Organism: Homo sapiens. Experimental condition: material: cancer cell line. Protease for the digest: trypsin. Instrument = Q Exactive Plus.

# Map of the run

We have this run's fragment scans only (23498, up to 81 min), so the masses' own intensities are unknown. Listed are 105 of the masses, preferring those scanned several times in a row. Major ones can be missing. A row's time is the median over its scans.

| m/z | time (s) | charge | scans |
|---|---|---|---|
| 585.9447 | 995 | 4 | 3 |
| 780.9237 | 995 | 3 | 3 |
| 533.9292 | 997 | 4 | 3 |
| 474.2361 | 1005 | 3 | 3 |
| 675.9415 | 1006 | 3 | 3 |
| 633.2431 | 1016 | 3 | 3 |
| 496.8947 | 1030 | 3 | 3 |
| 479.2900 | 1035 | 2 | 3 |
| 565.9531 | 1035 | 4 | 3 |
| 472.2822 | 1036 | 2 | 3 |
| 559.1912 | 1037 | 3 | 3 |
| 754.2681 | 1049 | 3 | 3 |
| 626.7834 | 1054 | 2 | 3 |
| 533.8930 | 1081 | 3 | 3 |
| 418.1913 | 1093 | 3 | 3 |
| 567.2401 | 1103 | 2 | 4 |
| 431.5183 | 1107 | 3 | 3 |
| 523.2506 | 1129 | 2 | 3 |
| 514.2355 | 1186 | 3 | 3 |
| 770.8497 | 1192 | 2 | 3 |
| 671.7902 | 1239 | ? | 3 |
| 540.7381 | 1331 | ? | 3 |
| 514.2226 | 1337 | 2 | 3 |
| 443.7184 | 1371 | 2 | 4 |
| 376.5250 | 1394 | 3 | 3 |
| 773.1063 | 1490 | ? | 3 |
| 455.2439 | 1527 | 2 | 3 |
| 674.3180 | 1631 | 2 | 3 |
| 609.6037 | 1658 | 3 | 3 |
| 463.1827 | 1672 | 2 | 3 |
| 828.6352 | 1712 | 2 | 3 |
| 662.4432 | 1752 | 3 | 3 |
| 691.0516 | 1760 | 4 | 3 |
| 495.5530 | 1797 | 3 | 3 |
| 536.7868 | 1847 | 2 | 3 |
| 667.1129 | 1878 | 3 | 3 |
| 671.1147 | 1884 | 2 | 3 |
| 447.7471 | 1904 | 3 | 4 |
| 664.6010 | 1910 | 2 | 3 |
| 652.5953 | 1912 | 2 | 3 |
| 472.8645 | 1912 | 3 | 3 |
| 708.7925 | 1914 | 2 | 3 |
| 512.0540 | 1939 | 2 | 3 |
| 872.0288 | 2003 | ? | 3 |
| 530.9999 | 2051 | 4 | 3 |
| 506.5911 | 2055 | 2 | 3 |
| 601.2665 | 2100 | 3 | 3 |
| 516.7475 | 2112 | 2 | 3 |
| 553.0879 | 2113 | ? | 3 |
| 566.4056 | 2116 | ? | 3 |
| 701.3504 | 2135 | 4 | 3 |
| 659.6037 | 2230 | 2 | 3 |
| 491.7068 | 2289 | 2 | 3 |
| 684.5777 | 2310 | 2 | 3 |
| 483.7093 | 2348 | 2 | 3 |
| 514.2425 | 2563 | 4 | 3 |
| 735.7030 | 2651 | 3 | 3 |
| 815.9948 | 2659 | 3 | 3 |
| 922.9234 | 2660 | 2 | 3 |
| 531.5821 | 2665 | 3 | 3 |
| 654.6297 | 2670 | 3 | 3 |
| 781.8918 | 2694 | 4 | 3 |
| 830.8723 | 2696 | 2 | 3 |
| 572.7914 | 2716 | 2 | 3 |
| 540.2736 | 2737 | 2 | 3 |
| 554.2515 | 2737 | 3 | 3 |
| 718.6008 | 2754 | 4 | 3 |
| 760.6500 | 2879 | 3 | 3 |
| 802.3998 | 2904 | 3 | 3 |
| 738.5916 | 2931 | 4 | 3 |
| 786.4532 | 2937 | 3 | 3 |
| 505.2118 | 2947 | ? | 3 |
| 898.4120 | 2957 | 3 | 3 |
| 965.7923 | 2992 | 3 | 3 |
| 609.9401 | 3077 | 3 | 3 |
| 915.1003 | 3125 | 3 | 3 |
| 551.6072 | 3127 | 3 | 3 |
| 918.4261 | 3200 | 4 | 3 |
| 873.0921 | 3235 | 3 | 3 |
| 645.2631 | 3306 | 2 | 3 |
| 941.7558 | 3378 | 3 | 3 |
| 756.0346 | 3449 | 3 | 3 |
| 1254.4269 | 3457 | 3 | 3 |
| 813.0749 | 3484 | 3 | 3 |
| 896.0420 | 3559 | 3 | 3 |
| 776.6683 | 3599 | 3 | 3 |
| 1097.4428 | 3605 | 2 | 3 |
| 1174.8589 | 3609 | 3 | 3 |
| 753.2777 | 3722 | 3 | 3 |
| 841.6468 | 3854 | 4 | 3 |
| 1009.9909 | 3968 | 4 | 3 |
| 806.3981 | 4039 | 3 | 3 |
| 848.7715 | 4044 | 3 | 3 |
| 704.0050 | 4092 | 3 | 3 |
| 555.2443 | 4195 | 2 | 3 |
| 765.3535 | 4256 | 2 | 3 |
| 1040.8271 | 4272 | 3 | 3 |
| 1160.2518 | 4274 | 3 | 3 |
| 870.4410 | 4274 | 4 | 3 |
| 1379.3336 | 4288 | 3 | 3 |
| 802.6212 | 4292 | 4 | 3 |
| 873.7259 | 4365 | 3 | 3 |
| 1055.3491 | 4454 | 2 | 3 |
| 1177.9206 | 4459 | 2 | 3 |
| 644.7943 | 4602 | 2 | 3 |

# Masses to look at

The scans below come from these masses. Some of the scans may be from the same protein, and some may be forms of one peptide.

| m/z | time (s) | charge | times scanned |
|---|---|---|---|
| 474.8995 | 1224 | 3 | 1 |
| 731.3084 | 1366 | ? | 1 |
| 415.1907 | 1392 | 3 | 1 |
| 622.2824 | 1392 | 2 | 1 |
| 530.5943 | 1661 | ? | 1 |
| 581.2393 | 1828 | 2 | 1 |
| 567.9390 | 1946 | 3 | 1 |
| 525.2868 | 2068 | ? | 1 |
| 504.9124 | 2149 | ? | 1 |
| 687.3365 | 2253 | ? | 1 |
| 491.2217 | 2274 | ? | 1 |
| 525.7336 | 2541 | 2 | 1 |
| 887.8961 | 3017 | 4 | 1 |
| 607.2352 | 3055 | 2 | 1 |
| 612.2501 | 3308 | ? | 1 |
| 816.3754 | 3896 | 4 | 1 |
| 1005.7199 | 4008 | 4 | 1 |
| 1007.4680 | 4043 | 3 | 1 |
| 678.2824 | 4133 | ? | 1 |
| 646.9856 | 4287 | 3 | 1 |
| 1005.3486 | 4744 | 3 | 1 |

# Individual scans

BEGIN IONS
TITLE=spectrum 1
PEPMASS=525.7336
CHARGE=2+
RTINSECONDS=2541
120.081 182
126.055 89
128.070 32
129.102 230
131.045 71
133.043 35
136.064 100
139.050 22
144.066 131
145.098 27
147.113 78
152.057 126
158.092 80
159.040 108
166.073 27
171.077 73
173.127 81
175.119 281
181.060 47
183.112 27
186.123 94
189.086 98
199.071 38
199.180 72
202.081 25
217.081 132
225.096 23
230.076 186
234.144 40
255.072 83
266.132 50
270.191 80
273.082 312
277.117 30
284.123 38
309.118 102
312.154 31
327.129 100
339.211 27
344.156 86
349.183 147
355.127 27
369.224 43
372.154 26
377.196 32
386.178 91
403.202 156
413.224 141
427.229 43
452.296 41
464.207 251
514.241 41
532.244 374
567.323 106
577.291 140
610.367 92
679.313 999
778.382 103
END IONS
Plausible peptides:
1) [+43.0058]-DNVFENNR | 90%
Protein: MICAL-like protein 1 (MICALL1, Q8N3F8)
Explained peaks: y1 = 175.12, y3 = 403.20, y4 = 532.24, y5 = 679.31, y6 = 778.38, b1 = 159.04, b2 = 273.08, b3 = 372.15, y1-NH3 = 158.09, y3-NH3 = 386.18, b2-H2O = 255.07, b3-NH3 = 355.13, a1 = 131.05, a3 = 344.16, FE internal = 277.12, imm(F) = 120.08

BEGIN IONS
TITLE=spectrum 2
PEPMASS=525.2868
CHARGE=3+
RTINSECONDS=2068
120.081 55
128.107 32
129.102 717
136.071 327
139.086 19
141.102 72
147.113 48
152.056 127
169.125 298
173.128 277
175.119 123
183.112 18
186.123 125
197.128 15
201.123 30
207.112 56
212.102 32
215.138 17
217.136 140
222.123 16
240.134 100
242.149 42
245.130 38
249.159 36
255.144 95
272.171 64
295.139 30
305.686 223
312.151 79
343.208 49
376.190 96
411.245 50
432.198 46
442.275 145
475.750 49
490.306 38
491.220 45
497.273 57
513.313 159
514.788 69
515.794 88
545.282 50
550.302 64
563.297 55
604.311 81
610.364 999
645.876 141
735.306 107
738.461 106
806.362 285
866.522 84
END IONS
Plausible peptides:
1) GKS[+79.9663]LEIQKPAVAPR | 99%
Protein: Protein PRRC2A (PRRC2A, P48634)
Explained peaks: y1 = 175.12, y2 = 272.17, y3 = 343.21, y4 = 442.28, y5 = 513.31, y6 = 610.36, y6²⁺ = 305.69, y7 = 738.46, y8 = 866.52, y9²⁺ = 490.31, b2 = 186.12, y12-H3PO4²⁺ = 645.88, b3-H3PO4 = 255.14, b5-H3PO4 = 497.27, AVA internal = 242.15

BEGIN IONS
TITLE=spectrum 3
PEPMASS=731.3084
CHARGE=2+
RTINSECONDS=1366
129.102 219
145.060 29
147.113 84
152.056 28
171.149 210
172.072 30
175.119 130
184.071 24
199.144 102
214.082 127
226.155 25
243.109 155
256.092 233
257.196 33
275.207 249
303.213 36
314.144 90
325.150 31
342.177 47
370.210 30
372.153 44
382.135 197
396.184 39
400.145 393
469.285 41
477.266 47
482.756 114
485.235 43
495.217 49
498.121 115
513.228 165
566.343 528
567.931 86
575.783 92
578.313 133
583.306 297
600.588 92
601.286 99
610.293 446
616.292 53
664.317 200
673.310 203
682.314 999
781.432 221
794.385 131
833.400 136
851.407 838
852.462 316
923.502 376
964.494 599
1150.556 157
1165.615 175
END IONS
Plausible peptides:
1) SGS[+79.9663]GEIGSETSDKK | 98%
Protein: Bridge-like lipid transfer protein family member 3B (BLTP3B, A0JNW5)
Explained peaks: y1 = 147.11, y2 = 275.21, y4 = 477.27, y5 = 578.31, y7 = 794.39, y8 = 851.41, y9 = 964.49, y11 = 1150.56, y11²⁺ = 575.78, b2 = 145.06, b5 = 498.12, y1-H2O = 129.10, y2-H2O = 257.20, y8-H2O = 833.40, y12-H3PO4²⁺ = 610.29, b3-H3PO4 = 214.08, b5-H3PO4 = 400.15, b6-H3PO4 = 513.23, precursor-H3PO4²⁺ = 682.31

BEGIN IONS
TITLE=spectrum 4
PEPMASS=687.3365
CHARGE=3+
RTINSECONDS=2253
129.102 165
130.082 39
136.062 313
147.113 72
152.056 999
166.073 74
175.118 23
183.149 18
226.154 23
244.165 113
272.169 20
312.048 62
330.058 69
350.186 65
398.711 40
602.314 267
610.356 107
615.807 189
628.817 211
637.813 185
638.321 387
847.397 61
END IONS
Plausible peptides:
1) KVSSEAPPPSEAATPSLS[+79.9663]PK | 55%
2) KVSSEAPPPSEAATPS[+79.9663]LSPK | 15%
3) KVSSEAPPPSEAAT[+79.9663]PSLSPK | 15%
The peaks do not settle the modification site.
Protein: BAH and coiled-coil domain-containing protein 1 (BAHCC1, Q9P281)
Explained peaks for the first candidate: y1 = 147.11, y2 = 244.17, b6 = 602.31, b7²⁺ = 350.19, b8²⁺ = 398.71, y1-H2O = 129.10, y2-H2O = 226.15, y6-H3PO4 = 610.36

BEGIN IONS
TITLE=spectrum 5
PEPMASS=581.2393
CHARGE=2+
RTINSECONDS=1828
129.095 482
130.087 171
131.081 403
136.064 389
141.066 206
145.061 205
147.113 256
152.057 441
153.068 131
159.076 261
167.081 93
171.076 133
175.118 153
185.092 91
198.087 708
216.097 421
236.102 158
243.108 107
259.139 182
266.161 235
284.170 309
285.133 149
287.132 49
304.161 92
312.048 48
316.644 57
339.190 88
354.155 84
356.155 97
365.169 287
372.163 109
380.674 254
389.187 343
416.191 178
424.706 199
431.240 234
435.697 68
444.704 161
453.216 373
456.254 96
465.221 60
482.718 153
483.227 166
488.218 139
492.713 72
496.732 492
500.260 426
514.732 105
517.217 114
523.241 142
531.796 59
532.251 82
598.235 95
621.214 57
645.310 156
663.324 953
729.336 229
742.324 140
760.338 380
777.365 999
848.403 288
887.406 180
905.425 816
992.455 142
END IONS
Plausible peptides:
1) ASGANYS[+79.9663]FHK | 99%
Protein: Drebrin-like protein (DBNL, Q9UJU6)
Explained peaks: y1 = 147.11, y2 = 284.17, y3 = 431.24, y4 = 598.24, b2 = 159.08, b3 = 216.10, b4 = 287.13, y1-NH3 = 130.09, y2-H2O = 266.16, y4-H3PO4 = 500.26, y5-H3PO4 = 663.32, y6-H3PO4 = 777.37, y6-H3PO4²⁺ = 389.19, y7-H3PO4 = 848.40, y7-H3PO4²⁺ = 424.71, y8-H3PO4 = 905.43, y8-H3PO4²⁺ = 453.22, y9-H3PO4 = 992.46, y9-H3PO4²⁺ = 496.73, b2-H2O = 141.07, b3-H2O = 198.09, a2 = 131.08, a4 = 259.14, precursor-H3PO4²⁺ = 532.25, SG internal = 145.06, GAN internal = 243.11, FH internal = 285.13

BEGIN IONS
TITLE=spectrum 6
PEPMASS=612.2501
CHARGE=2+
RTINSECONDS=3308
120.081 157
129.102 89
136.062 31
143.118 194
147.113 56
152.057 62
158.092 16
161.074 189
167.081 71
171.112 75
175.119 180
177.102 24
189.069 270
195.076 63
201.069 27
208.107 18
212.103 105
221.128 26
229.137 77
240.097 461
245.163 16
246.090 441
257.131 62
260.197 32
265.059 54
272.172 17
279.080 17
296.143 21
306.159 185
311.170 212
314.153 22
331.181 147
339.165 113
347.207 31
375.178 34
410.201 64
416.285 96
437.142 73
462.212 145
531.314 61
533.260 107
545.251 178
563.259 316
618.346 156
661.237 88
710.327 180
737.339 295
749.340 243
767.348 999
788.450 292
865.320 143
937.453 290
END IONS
Plausible peptides:
1) GMGLGFTSS[+79.9663]MR | 80%
2) GMGLGFTS[+79.9663]SMR | 15%
The peaks do not settle the modification site.
Protein: Arginine/serine-rich coiled-coil protein 2 (RSRC2, Q7L4I2)
Explained peaks for the first candidate: y1 = 175.12, y2 = 306.16, y5 = 661.24, y7 = 865.32, b2 = 189.07, b3 = 246.09, b6 = 563.26, y1-NH3 = 158.09, y3-H3PO4 = 375.18, y4-H3PO4 = 462.21, y6-H3PO4 = 710.33, y7-H3PO4 = 767.35, y9-H3PO4 = 937.45, b6-H2O = 545.25, a2 = 161.07, GL-CO internal = 143.12, GL internal = 171.11, imm(F) = 120.08

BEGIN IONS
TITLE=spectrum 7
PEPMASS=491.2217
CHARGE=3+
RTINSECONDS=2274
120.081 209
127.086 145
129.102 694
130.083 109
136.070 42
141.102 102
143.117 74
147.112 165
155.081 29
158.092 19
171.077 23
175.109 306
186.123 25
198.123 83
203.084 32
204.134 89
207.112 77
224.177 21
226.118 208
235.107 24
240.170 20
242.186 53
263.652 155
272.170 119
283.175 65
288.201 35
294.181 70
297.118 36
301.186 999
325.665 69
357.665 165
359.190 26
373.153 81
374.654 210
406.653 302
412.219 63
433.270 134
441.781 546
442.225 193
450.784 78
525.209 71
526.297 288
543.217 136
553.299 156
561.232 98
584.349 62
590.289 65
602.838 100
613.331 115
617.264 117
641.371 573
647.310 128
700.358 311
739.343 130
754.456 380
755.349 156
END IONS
Plausible peptides:
1) AMS[+79.9663]TTSISSPQPGK | 35%
2) AMSTTS[+79.9663]ISSPQPGK | 30%
3) AMST[+79.9663]TSISSPQPGK | 15%
4) AMSTT[+79.9663]SISSPQPGK | 15%
The peaks do not settle the modification site.
Protein: Drebrin-like protein (DBNL, Q9UJU6)
Explained peaks for the first candidate: y1 = 147.11, y2 = 204.13, y3 = 301.19, y5 = 526.30, y5²⁺ = 263.65, y6 = 613.33, y7 = 700.36, b2 = 203.08, y1-H2O = 129.10, y2-H2O = 186.12, y3-H2O = 283.18, y4-NH3 = 412.22, y9-NH3²⁺ = 442.23, b4-H3PO4 = 373.15, b6-H3PO4 = 561.23

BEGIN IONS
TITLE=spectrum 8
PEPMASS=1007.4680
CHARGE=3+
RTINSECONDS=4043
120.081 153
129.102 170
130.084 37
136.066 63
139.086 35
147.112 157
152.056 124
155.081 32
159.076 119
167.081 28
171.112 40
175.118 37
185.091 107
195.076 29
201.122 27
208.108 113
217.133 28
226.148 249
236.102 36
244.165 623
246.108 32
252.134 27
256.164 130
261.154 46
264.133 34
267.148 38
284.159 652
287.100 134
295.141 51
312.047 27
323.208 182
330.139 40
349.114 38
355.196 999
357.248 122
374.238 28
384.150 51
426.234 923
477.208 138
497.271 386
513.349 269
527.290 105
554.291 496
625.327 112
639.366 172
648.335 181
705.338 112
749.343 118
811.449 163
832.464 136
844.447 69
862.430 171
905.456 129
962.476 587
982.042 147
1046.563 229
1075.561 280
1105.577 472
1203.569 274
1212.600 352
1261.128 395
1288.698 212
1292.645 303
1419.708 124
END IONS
Plausible peptides: no peptide assigned

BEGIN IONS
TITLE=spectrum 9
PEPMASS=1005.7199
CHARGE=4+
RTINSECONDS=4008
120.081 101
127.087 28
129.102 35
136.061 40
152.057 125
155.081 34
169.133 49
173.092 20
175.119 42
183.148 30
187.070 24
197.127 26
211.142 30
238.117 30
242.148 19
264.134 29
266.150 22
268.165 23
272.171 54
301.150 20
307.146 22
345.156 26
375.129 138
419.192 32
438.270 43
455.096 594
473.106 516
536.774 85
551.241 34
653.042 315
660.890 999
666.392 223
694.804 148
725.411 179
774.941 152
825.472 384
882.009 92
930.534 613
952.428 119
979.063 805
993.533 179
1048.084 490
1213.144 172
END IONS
Plausible peptides:
1) GPLS[+79.9663]QN[+0.9840]GS[+79.9663]FGPSPVSGGEC[+57.0215]SPPLTVEPPVRPLSATLNR | 60%
2) GPLSQNGSFGPS[+79.9663]PVSGGEC[+57.0215]S[+79.9663]PPLTVEPPVRPLSATLNR isolated at M+1 | 5%
Protein: Transport and Golgi organization protein 1 homolog (MIA3, Q5JRA6), if the peptide is right
Explained peaks for the first candidate: y1 = 175.12, y12²⁺ = 660.89, y13²⁺ = 725.41, y14²⁺ = 774.94, y15²⁺ = 825.47, y16²⁺ = 882.01, y17²⁺ = 930.53, y18²⁺ = 979.06, y18³⁺ = 653.04, b2 = 155.08, b3 = 268.17, a2 = 127.09, PV-CO internal = 169.13, AT internal = 173.09, PL-CO internal = 183.15, GE internal = 187.07, PV internal = 197.13, PL internal = 211.14, VSGG internal = 301.15, imm(F) = 120.08

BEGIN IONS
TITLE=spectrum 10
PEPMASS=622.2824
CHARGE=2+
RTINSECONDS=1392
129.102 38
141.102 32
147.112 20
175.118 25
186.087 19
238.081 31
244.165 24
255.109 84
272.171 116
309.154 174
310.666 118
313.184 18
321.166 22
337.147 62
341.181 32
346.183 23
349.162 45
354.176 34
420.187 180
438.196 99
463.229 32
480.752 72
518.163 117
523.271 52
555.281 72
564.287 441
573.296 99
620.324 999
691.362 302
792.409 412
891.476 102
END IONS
Plausible peptides:
1) QGS[+79.9663]VTAPGGHPR | 99%
Protein: Protein PRRC2A (PRRC2A, P48634)
Explained peaks: y1 = 175.12, y2 = 272.17, y5 = 523.27, y6 = 620.32, y6²⁺ = 310.67, y7 = 691.36, y7²⁺ = 346.18, y8 = 792.41, y9 = 891.48, b2 = 186.09, y10-H3PO4²⁺ = 480.75, b3-H3PO4 = 255.11, b4-H3PO4 = 354.18, precursor-H3PO4²⁺ = 573.30, PGGH internal = 349.16

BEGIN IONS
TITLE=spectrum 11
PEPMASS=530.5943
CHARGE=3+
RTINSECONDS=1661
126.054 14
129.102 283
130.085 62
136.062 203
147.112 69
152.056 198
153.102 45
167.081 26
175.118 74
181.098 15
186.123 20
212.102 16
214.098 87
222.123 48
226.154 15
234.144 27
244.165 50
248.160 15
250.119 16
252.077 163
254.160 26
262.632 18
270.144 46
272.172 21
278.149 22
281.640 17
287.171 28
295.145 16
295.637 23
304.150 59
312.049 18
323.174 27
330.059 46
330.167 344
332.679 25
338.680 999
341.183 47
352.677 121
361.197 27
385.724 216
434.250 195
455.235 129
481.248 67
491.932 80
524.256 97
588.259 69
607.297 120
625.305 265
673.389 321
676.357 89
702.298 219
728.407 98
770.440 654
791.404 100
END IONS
Plausible peptides:
1) RPS[+79.9663]NSTPPPTQLSK | 60%
2) RPSNS[+79.9663]TPPPTQLSK | 30%
3) RPSNST[+79.9663]PPPTQLSK | 10%
The peaks do not settle the modification site.
Protein: Serine/threonine-protein phosphatase 2A 56 kDa regulatory subunit delta isoform (PPP2R5D, Q14738)
Explained peaks for the first candidate: y1 = 147.11, y2 = 234.14, y6 = 673.39, y7 = 770.44, y7²⁺ = 385.72, y8²⁺ = 434.25, b2 = 254.16, y1-H2O = 129.10, y1-NH3 = 130.09, b5-H3PO4 = 524.26, b5-H3PO4²⁺ = 262.63, b6-H3PO4 = 625.31

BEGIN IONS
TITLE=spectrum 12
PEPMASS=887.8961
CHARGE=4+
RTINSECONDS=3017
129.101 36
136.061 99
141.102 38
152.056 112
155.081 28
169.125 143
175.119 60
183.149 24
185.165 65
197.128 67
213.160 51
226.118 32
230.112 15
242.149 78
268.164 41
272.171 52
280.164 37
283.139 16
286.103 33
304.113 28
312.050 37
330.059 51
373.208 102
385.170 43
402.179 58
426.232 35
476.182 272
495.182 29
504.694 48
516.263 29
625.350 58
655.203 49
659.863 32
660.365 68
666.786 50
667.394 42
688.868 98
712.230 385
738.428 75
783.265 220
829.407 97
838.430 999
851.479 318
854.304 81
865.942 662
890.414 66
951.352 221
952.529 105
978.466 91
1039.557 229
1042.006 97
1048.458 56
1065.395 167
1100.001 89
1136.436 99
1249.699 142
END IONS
Plausible peptides:
1) LQLGTSQEGQGQTASHGELLT[+79.9663]PVAGGPAAGC[+57.0215]C[+57.0215]C[+57.0215]R | 30%
2) LQLGTS[+79.9663]QEGQGQTASHGELLTPVAGGPAAGC[+57.0215]C[+57.0215]C[+57.0215]R | 20%
3) LQLGTSQEGQGQTAS[+79.9663]HGELLTPVAGGPAAGC[+57.0215]C[+57.0215]C[+57.0215]R | 15%
4) LQLGT[+79.9663]SQEGQGQTASHGELLTPVAGGPAAGC[+57.0215]C[+57.0215]C[+57.0215]R | 10%
The peaks do not settle the modification site.
Protein: Calcium/calmodulin-dependent protein kinase type 1 (CAMK1, Q14012), if the peptide is right
Explained peaks for the first candidate: y1 = 175.12, y3 = 495.18, y4 = 655.20, y5 = 712.23, y6 = 783.27, y7 = 854.30, y8 = 951.35, y8²⁺ = 476.18, y9²⁺ = 504.69, y10 = 1065.40, y11 = 1136.44, y13²⁺ = 666.79, b2 = 242.15, b21-H2O²⁺ = 1100.00, GPA internal = 226.12, PVA internal = 268.16, AGGP internal = 283.14

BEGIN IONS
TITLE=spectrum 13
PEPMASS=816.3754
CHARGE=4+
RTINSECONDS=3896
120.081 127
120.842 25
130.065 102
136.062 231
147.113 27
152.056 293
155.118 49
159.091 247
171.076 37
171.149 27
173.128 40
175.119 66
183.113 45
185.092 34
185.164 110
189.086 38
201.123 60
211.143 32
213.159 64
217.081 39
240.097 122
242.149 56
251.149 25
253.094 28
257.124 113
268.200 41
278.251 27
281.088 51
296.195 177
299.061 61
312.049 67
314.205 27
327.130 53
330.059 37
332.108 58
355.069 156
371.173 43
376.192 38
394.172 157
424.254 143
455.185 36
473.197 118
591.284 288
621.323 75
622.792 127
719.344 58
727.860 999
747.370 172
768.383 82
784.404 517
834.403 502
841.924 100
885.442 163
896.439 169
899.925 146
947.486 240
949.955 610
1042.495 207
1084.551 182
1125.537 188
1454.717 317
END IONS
Plausible peptides:
1) S[+79.9663]LLQSEQQPSWTDDLPLC[+57.0215]HLSGVGSASNR | 95%
Protein: TGF-beta-activated kinase 1 and MAP3K7-binding protein 1 (TAB1, Q15750)
Explained peaks: y1 = 175.12, y3 = 376.19, y6 = 591.28, y8 = 747.37, y9 = 834.40, y10 = 947.49, y11 = 1084.55, y12²⁺ = 622.79, y14 = 1454.72, y14²⁺ = 727.86, y15²⁺ = 784.40, y16²⁺ = 841.92, y18²⁺ = 949.96, b2 = 281.09, b3 = 394.17, y14-NH3²⁺ = 719.34, b2-H3PO4 = 183.11, b3-H3PO4 = 296.20, b4-H3PO4 = 424.25, b7-H3PO4 = 768.38, b8-H3PO4 = 896.44, a2 = 253.09, LS-CO internal = 173.13, PS internal = 185.09, SE-CO internal = 189.09, LS internal = 201.12, LP internal = 211.14, SE internal = 217.08, LQ internal = 242.15, HL internal = 251.15, QQ internal = 257.12, TDD internal = 332.11, PSW internal = 371.17, QSEQ internal = 473.20, imm(W) = 159.09

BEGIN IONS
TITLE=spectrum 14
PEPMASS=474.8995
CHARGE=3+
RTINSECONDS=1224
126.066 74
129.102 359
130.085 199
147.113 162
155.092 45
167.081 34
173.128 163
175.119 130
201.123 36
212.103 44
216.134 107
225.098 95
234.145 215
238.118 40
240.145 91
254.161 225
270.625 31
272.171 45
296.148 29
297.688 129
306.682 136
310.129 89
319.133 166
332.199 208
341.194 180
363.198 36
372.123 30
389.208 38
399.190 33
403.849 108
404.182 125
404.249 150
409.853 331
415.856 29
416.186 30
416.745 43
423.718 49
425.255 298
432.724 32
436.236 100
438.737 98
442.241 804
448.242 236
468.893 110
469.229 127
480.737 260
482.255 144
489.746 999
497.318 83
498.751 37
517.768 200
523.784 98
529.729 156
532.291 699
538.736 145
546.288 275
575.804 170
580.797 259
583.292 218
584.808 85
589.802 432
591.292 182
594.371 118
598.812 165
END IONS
Plausible peptides:
1) RPS[+79.9663]RPSNSNISK | 60%
2) RPSRPS[+79.9663]NSNISK | 30%
3) RPSRPSNS[+79.9663]NISK | 5%
The peaks do not settle the modification site.
Protein: Putative ATP-dependent RNA helicase DHX57 (DHX57, Q6P158)
Explained peaks for the first candidate: y1 = 147.11, y2 = 234.15, y8²⁺ = 423.72, b2 = 254.16, b9²⁺ = 538.74, y1-H2O = 129.10, y1-NH3 = 130.09, y2-H2O = 216.13, y11-H3PO4²⁺ = 584.81, b4-H3PO4²⁺ = 240.15, b7-H3PO4²⁺ = 389.21, b8-H3PO4²⁺ = 432.72, b9-H3PO4²⁺ = 489.75, b9-H2O²⁺ = 529.73, b10-H3PO4²⁺ = 546.29, b11-H3PO4²⁺ = 589.80, precursor-H3PO4³⁺ = 442.24, precursor-H2O³⁺ = 468.89, precursor-NH3³⁺ = 469.23, IS-CO internal = 173.13, IS internal = 201.12, RPS internal = 341.19

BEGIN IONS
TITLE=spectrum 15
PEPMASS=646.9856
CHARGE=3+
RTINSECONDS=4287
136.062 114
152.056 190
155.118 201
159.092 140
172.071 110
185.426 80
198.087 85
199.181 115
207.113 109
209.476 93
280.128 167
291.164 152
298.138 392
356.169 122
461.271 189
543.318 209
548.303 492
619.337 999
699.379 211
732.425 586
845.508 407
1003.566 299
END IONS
Plausible peptides:
1) S[+79.9663]IDPDSIQSALLASGLGSK | 80%
2) SIDPDS[+79.9663]IQSALLASGLGSK | 10%
The peaks do not settle the modification site.
Protein: Protein strawberry notch homolog 1 (SBNO1, A3KN83)
Explained peaks for the first candidate: y3 = 291.16, y5 = 461.27, y6 = 548.30, y7 = 619.34, y8 = 732.43, y9 = 845.51, y11 = 1003.57, b3-H3PO4 = 298.14

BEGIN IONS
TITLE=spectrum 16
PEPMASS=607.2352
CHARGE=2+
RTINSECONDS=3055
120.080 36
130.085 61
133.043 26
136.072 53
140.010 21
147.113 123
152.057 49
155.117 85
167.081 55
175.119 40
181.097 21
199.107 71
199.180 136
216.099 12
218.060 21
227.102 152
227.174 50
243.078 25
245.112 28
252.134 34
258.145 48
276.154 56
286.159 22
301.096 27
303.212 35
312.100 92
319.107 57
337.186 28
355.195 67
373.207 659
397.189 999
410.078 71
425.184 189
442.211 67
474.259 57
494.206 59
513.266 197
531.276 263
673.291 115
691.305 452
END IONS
Plausible peptides:
1) [-17.0265]-QMS[+79.9663]LC[+57.0215]GTPEK | 99%
Protein: Ubiquitin carboxyl-terminal hydrolase 24 (USP24, Q9UPU5)
Explained peaks: y1 = 147.11, y2 = 276.15, y3 = 373.21, y4 = 474.26, y5 = 531.28, y6 = 691.31, b2 = 243.08, b3 = 410.08, y1-NH3 = 130.09, y2-H2O = 258.15, y3-H2O = 355.20, y5-H2O = 513.27, y6-H2O = 673.29, b3-H3PO4 = 312.10, b4-H3PO4 = 425.18, TP-H2O internal = 181.10, TP internal = 199.11, C[+57.0215]G internal = 218.06, PE internal = 227.10, C[+57.0215]GT-H2O internal = 301.10, C[+57.0215]GT internal = 319.11, imm(C(cam)) = 133.04

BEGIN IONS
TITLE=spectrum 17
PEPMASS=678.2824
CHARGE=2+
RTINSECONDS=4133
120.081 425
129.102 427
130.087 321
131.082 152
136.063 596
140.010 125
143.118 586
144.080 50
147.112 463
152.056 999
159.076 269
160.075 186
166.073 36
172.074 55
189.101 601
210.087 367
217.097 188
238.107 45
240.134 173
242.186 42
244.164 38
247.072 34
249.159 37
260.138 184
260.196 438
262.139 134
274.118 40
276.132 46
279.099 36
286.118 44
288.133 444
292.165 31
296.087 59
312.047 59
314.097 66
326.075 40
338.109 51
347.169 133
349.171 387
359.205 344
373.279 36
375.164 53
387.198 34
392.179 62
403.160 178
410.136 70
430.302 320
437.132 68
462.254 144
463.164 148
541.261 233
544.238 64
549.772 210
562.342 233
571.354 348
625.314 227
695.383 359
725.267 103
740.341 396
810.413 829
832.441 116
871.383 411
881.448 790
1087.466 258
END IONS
Plausible peptides:
1) GIS[+79.9663]FMDYLSDK | 99%
Protein: Bridge-like lipid transfer protein family member 3B (BLTP3B, A0JNW5)
Explained peaks: y1 = 147.11, y2 = 262.14, y3 = 349.17, y4 = 462.25, y5 = 625.31, y6 = 740.34, y7 = 871.38, b3 = 338.11, y1-H2O = 129.10, y1-NH3 = 130.09, y9-H3PO4 = 1087.47, y9-H3PO4²⁺ = 544.24, b3-H3PO4 = 240.13, b4-H3PO4 = 387.20, a2 = 143.12, DYL internal = 392.18, MDY internal = 410.14, imm(F) = 120.08

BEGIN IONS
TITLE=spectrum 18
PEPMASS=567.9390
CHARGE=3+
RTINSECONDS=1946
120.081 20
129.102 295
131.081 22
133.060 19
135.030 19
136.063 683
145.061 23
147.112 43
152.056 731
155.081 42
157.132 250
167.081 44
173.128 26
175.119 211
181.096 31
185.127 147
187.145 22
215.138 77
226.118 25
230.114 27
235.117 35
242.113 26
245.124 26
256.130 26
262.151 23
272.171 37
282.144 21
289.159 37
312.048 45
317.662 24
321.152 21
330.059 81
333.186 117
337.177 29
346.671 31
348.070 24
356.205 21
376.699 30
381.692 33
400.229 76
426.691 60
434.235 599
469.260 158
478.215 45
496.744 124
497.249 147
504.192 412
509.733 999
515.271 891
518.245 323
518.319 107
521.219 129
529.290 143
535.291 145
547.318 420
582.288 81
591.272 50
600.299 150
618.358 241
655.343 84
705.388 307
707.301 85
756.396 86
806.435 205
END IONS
Plausible peptides:
1) KADTTT[+79.9663]PTTSAITASR | 60%
2) KADTT[+79.9663]TPTTSAITASR | 30%
3) KADT[+79.9663]TTPTTSAITASR | 5%
The peaks do not settle the modification site.
Protein: Bromodomain-containing protein 3 (BRD3, Q15059)
Explained peaks for the first candidate: y1 = 175.12, y2 = 262.15, y3 = 333.19, y4 = 434.24, y5 = 547.32, y6 = 618.36, y7 = 705.39, y8 = 806.44, y2-NH3 = 245.12, b6-H3PO4 = 600.30

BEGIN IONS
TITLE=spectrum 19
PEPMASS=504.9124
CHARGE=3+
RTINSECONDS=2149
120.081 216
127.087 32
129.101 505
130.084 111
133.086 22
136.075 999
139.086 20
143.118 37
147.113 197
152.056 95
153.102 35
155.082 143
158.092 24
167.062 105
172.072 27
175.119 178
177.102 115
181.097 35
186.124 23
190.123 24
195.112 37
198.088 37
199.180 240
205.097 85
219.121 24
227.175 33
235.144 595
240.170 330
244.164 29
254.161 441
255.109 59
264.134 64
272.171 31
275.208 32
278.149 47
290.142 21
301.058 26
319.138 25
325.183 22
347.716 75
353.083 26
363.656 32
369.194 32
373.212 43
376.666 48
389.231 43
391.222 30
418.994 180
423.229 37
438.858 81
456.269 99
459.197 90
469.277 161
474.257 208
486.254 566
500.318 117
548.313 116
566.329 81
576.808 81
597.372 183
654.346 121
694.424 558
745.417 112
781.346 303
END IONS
Plausible peptides:
1) YVGFGNT[+79.9663]PPPQKK | 95%
Protein: ADP-ribosylation factor GTPase-activating protein 1 (ARFGAP1, Q8N6T3)
Explained peaks: y1 = 147.11, y2 = 275.21, y4 = 500.32, y5 = 597.37, y6 = 694.42, y6²⁺ = 347.72, y1-H2O = 129.10, y1-NH3 = 130.08, y7-H3PO4²⁺ = 389.23, y11-H3PO4²⁺ = 576.81, a2 = 235.14, FGN internal = 319.14, GNT[+79.9663] internal = 353.08, imm(F) = 120.08, imm(Y) = 136.08

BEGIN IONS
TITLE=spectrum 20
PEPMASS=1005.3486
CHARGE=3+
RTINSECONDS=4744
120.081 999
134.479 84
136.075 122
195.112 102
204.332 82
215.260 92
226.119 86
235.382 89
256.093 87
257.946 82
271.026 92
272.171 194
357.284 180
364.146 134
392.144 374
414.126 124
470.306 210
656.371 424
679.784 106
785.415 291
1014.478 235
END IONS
Plausible peptides:
1) S[+79.9663]DFVESEAEES[+79.9663]EEEY[+79.9663]NDEGEVVPR | 15%
2) S[+79.9663]DFVES[+79.9663]EAEESEEEY[+79.9663]NDEGEVVPR | 15%
3) SDFVES[+79.9663]EAEES[+79.9663]EEEY[+79.9663]NDEGEVVPR | 15%
4) S[+79.9663]DFVES[+79.9663]EAEES[+79.9663]EEEYNDEGEVVPR | 10%
The peaks do not settle the modification site.
Protein: Transcription elongation factor SPT6 (SUPT6H, Q7KZ85), if the peptide is right
Explained peaks for the first candidate: y2 = 272.17, y4 = 470.31, y6 = 656.37, y7 = 785.42, y9 = 1014.48, imm(F) = 120.08, imm(Y) = 136.08

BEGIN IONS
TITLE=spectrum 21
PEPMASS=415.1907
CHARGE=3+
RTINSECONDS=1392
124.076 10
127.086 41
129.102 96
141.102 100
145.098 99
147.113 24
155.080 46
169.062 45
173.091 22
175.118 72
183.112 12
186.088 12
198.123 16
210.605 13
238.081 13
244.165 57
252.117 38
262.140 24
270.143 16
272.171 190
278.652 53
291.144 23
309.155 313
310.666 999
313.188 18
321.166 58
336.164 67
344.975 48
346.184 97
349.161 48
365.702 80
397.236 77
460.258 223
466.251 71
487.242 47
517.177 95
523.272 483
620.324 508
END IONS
Same neutral mass as scan 10, at another charge and at about the same time. Shared peaks include scan 10's b2, y1, y2, y5, y6, y6²⁺ and y7²⁺.
Plausible peptides:
1) QGS[+79.9663]VTAPGGHPR | 75%
2) QGSVT[+79.9663]APGGHPR | 25%
The peaks do not settle the modification site.
Protein: Protein PRRC2A (PRRC2A, P48634)
Explained peaks for the first candidate: y1 = 175.12, y2 = 272.17, y4 = 466.25, y5 = 523.27, y5²⁺ = 262.14, y6 = 620.32, y6²⁺ = 310.67, y7²⁺ = 346.18, b2 = 186.09, b2-NH3 = 169.06, PG-CO internal = 127.09, TA-CO internal = 145.10, PG internal = 155.08, TA internal = 173.09, TAP internal = 270.14, PGGH internal = 349.16

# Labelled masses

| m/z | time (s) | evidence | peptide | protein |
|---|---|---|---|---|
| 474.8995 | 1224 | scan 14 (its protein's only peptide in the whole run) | RPS[+79.9663]RPSNSNISK (site uncertain) | DHX57 (rests on one peptide) |
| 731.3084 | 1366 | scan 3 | SGS[+79.9663]GEIGSETSDKK | BLTP3B |
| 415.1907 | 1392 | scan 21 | QGS[+79.9663]VTAPGGHPR (site uncertain) | PRRC2A |
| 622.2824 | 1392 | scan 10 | QGS[+79.9663]VTAPGGHPR | PRRC2A |
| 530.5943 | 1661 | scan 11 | RPS[+79.9663]NSTPPPTQLSK (site uncertain) | PPP2R5D |
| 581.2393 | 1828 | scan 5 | ASGANYS[+79.9663]FHK | DBNL |
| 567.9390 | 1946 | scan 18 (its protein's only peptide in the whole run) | KADTTT[+79.9663]PTTSAITASR (site uncertain) | BRD3 (rests on one peptide) |
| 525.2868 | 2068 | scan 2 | GKS[+79.9663]LEIQKPAVAPR | PRRC2A |
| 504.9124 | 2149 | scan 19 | YVGFGNT[+79.9663]PPPQKK | ARFGAP1 |
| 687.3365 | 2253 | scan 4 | KVSSEAPPPSEAATPSLS[+79.9663]PK (site uncertain) | BAHCC1 |
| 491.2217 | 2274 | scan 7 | AMS[+79.9663]TTSISSPQPGK (site uncertain) | DBNL |
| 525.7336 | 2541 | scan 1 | [+43.0058]-DNVFENNR | MICALL1 |
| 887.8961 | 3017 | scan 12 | LQLGTSQEGQGQTASHGELLT[+79.9663]PVAGGPAAGC[+57.0215]C[+57.0215]C[+57.0215]R (only a guess) | CAMK1, if the peptide is right |
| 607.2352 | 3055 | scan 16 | [-17.0265]-QMS[+79.9663]LC[+57.0215]GTPEK | USP24 |
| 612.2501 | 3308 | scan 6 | GMGLGFTSS[+79.9663]MR (site uncertain) | RSRC2 |
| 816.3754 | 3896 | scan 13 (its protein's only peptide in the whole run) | S[+79.9663]LLQSEQQPSWTDDLPLC[+57.0215]HLSGVGSASNR | TAB1 (rests on one peptide) |
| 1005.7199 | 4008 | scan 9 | GPLS[+79.9663]QN[+0.9840]GS[+79.9663]FGPSPVSGGEC[+57.0215]SPPLTVEPPVRPLSATLNR (uncertain) | MIA3, if the peptide is right |
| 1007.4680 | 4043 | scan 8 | unlabelled | - |
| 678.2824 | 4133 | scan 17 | GIS[+79.9663]FMDYLSDK | BLTP3B |
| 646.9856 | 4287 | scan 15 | S[+79.9663]IDPDSIQSALLASGLGSK (site uncertain) | SBNO1 |
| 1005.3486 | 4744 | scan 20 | S[+79.9663]DFVESEAEES[+79.9663]EEEY[+79.9663]NDEGEVVPR (only a guess) | SUPT6H, if the peptide is right |

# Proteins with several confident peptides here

- Scans 2, 10 and 21: 2 peptides of Protein PRRC2A (PRRC2A, P48634). These scans cover residues 28-41 and 1487-1498 of its 2157 residues.
- Scans 3 and 17: 2 peptides of Bridge-like lipid transfer protein family member 3B (BLTP3B, A0JNW5). These scans cover residues 960-970 and 987-1000 of its 1464 residues.
- Scans 5 and 7: 2 peptides of Drebrin-like protein (DBNL, Q9UJU6). These scans cover residues 135-144 and 267-280 of its 430 residues.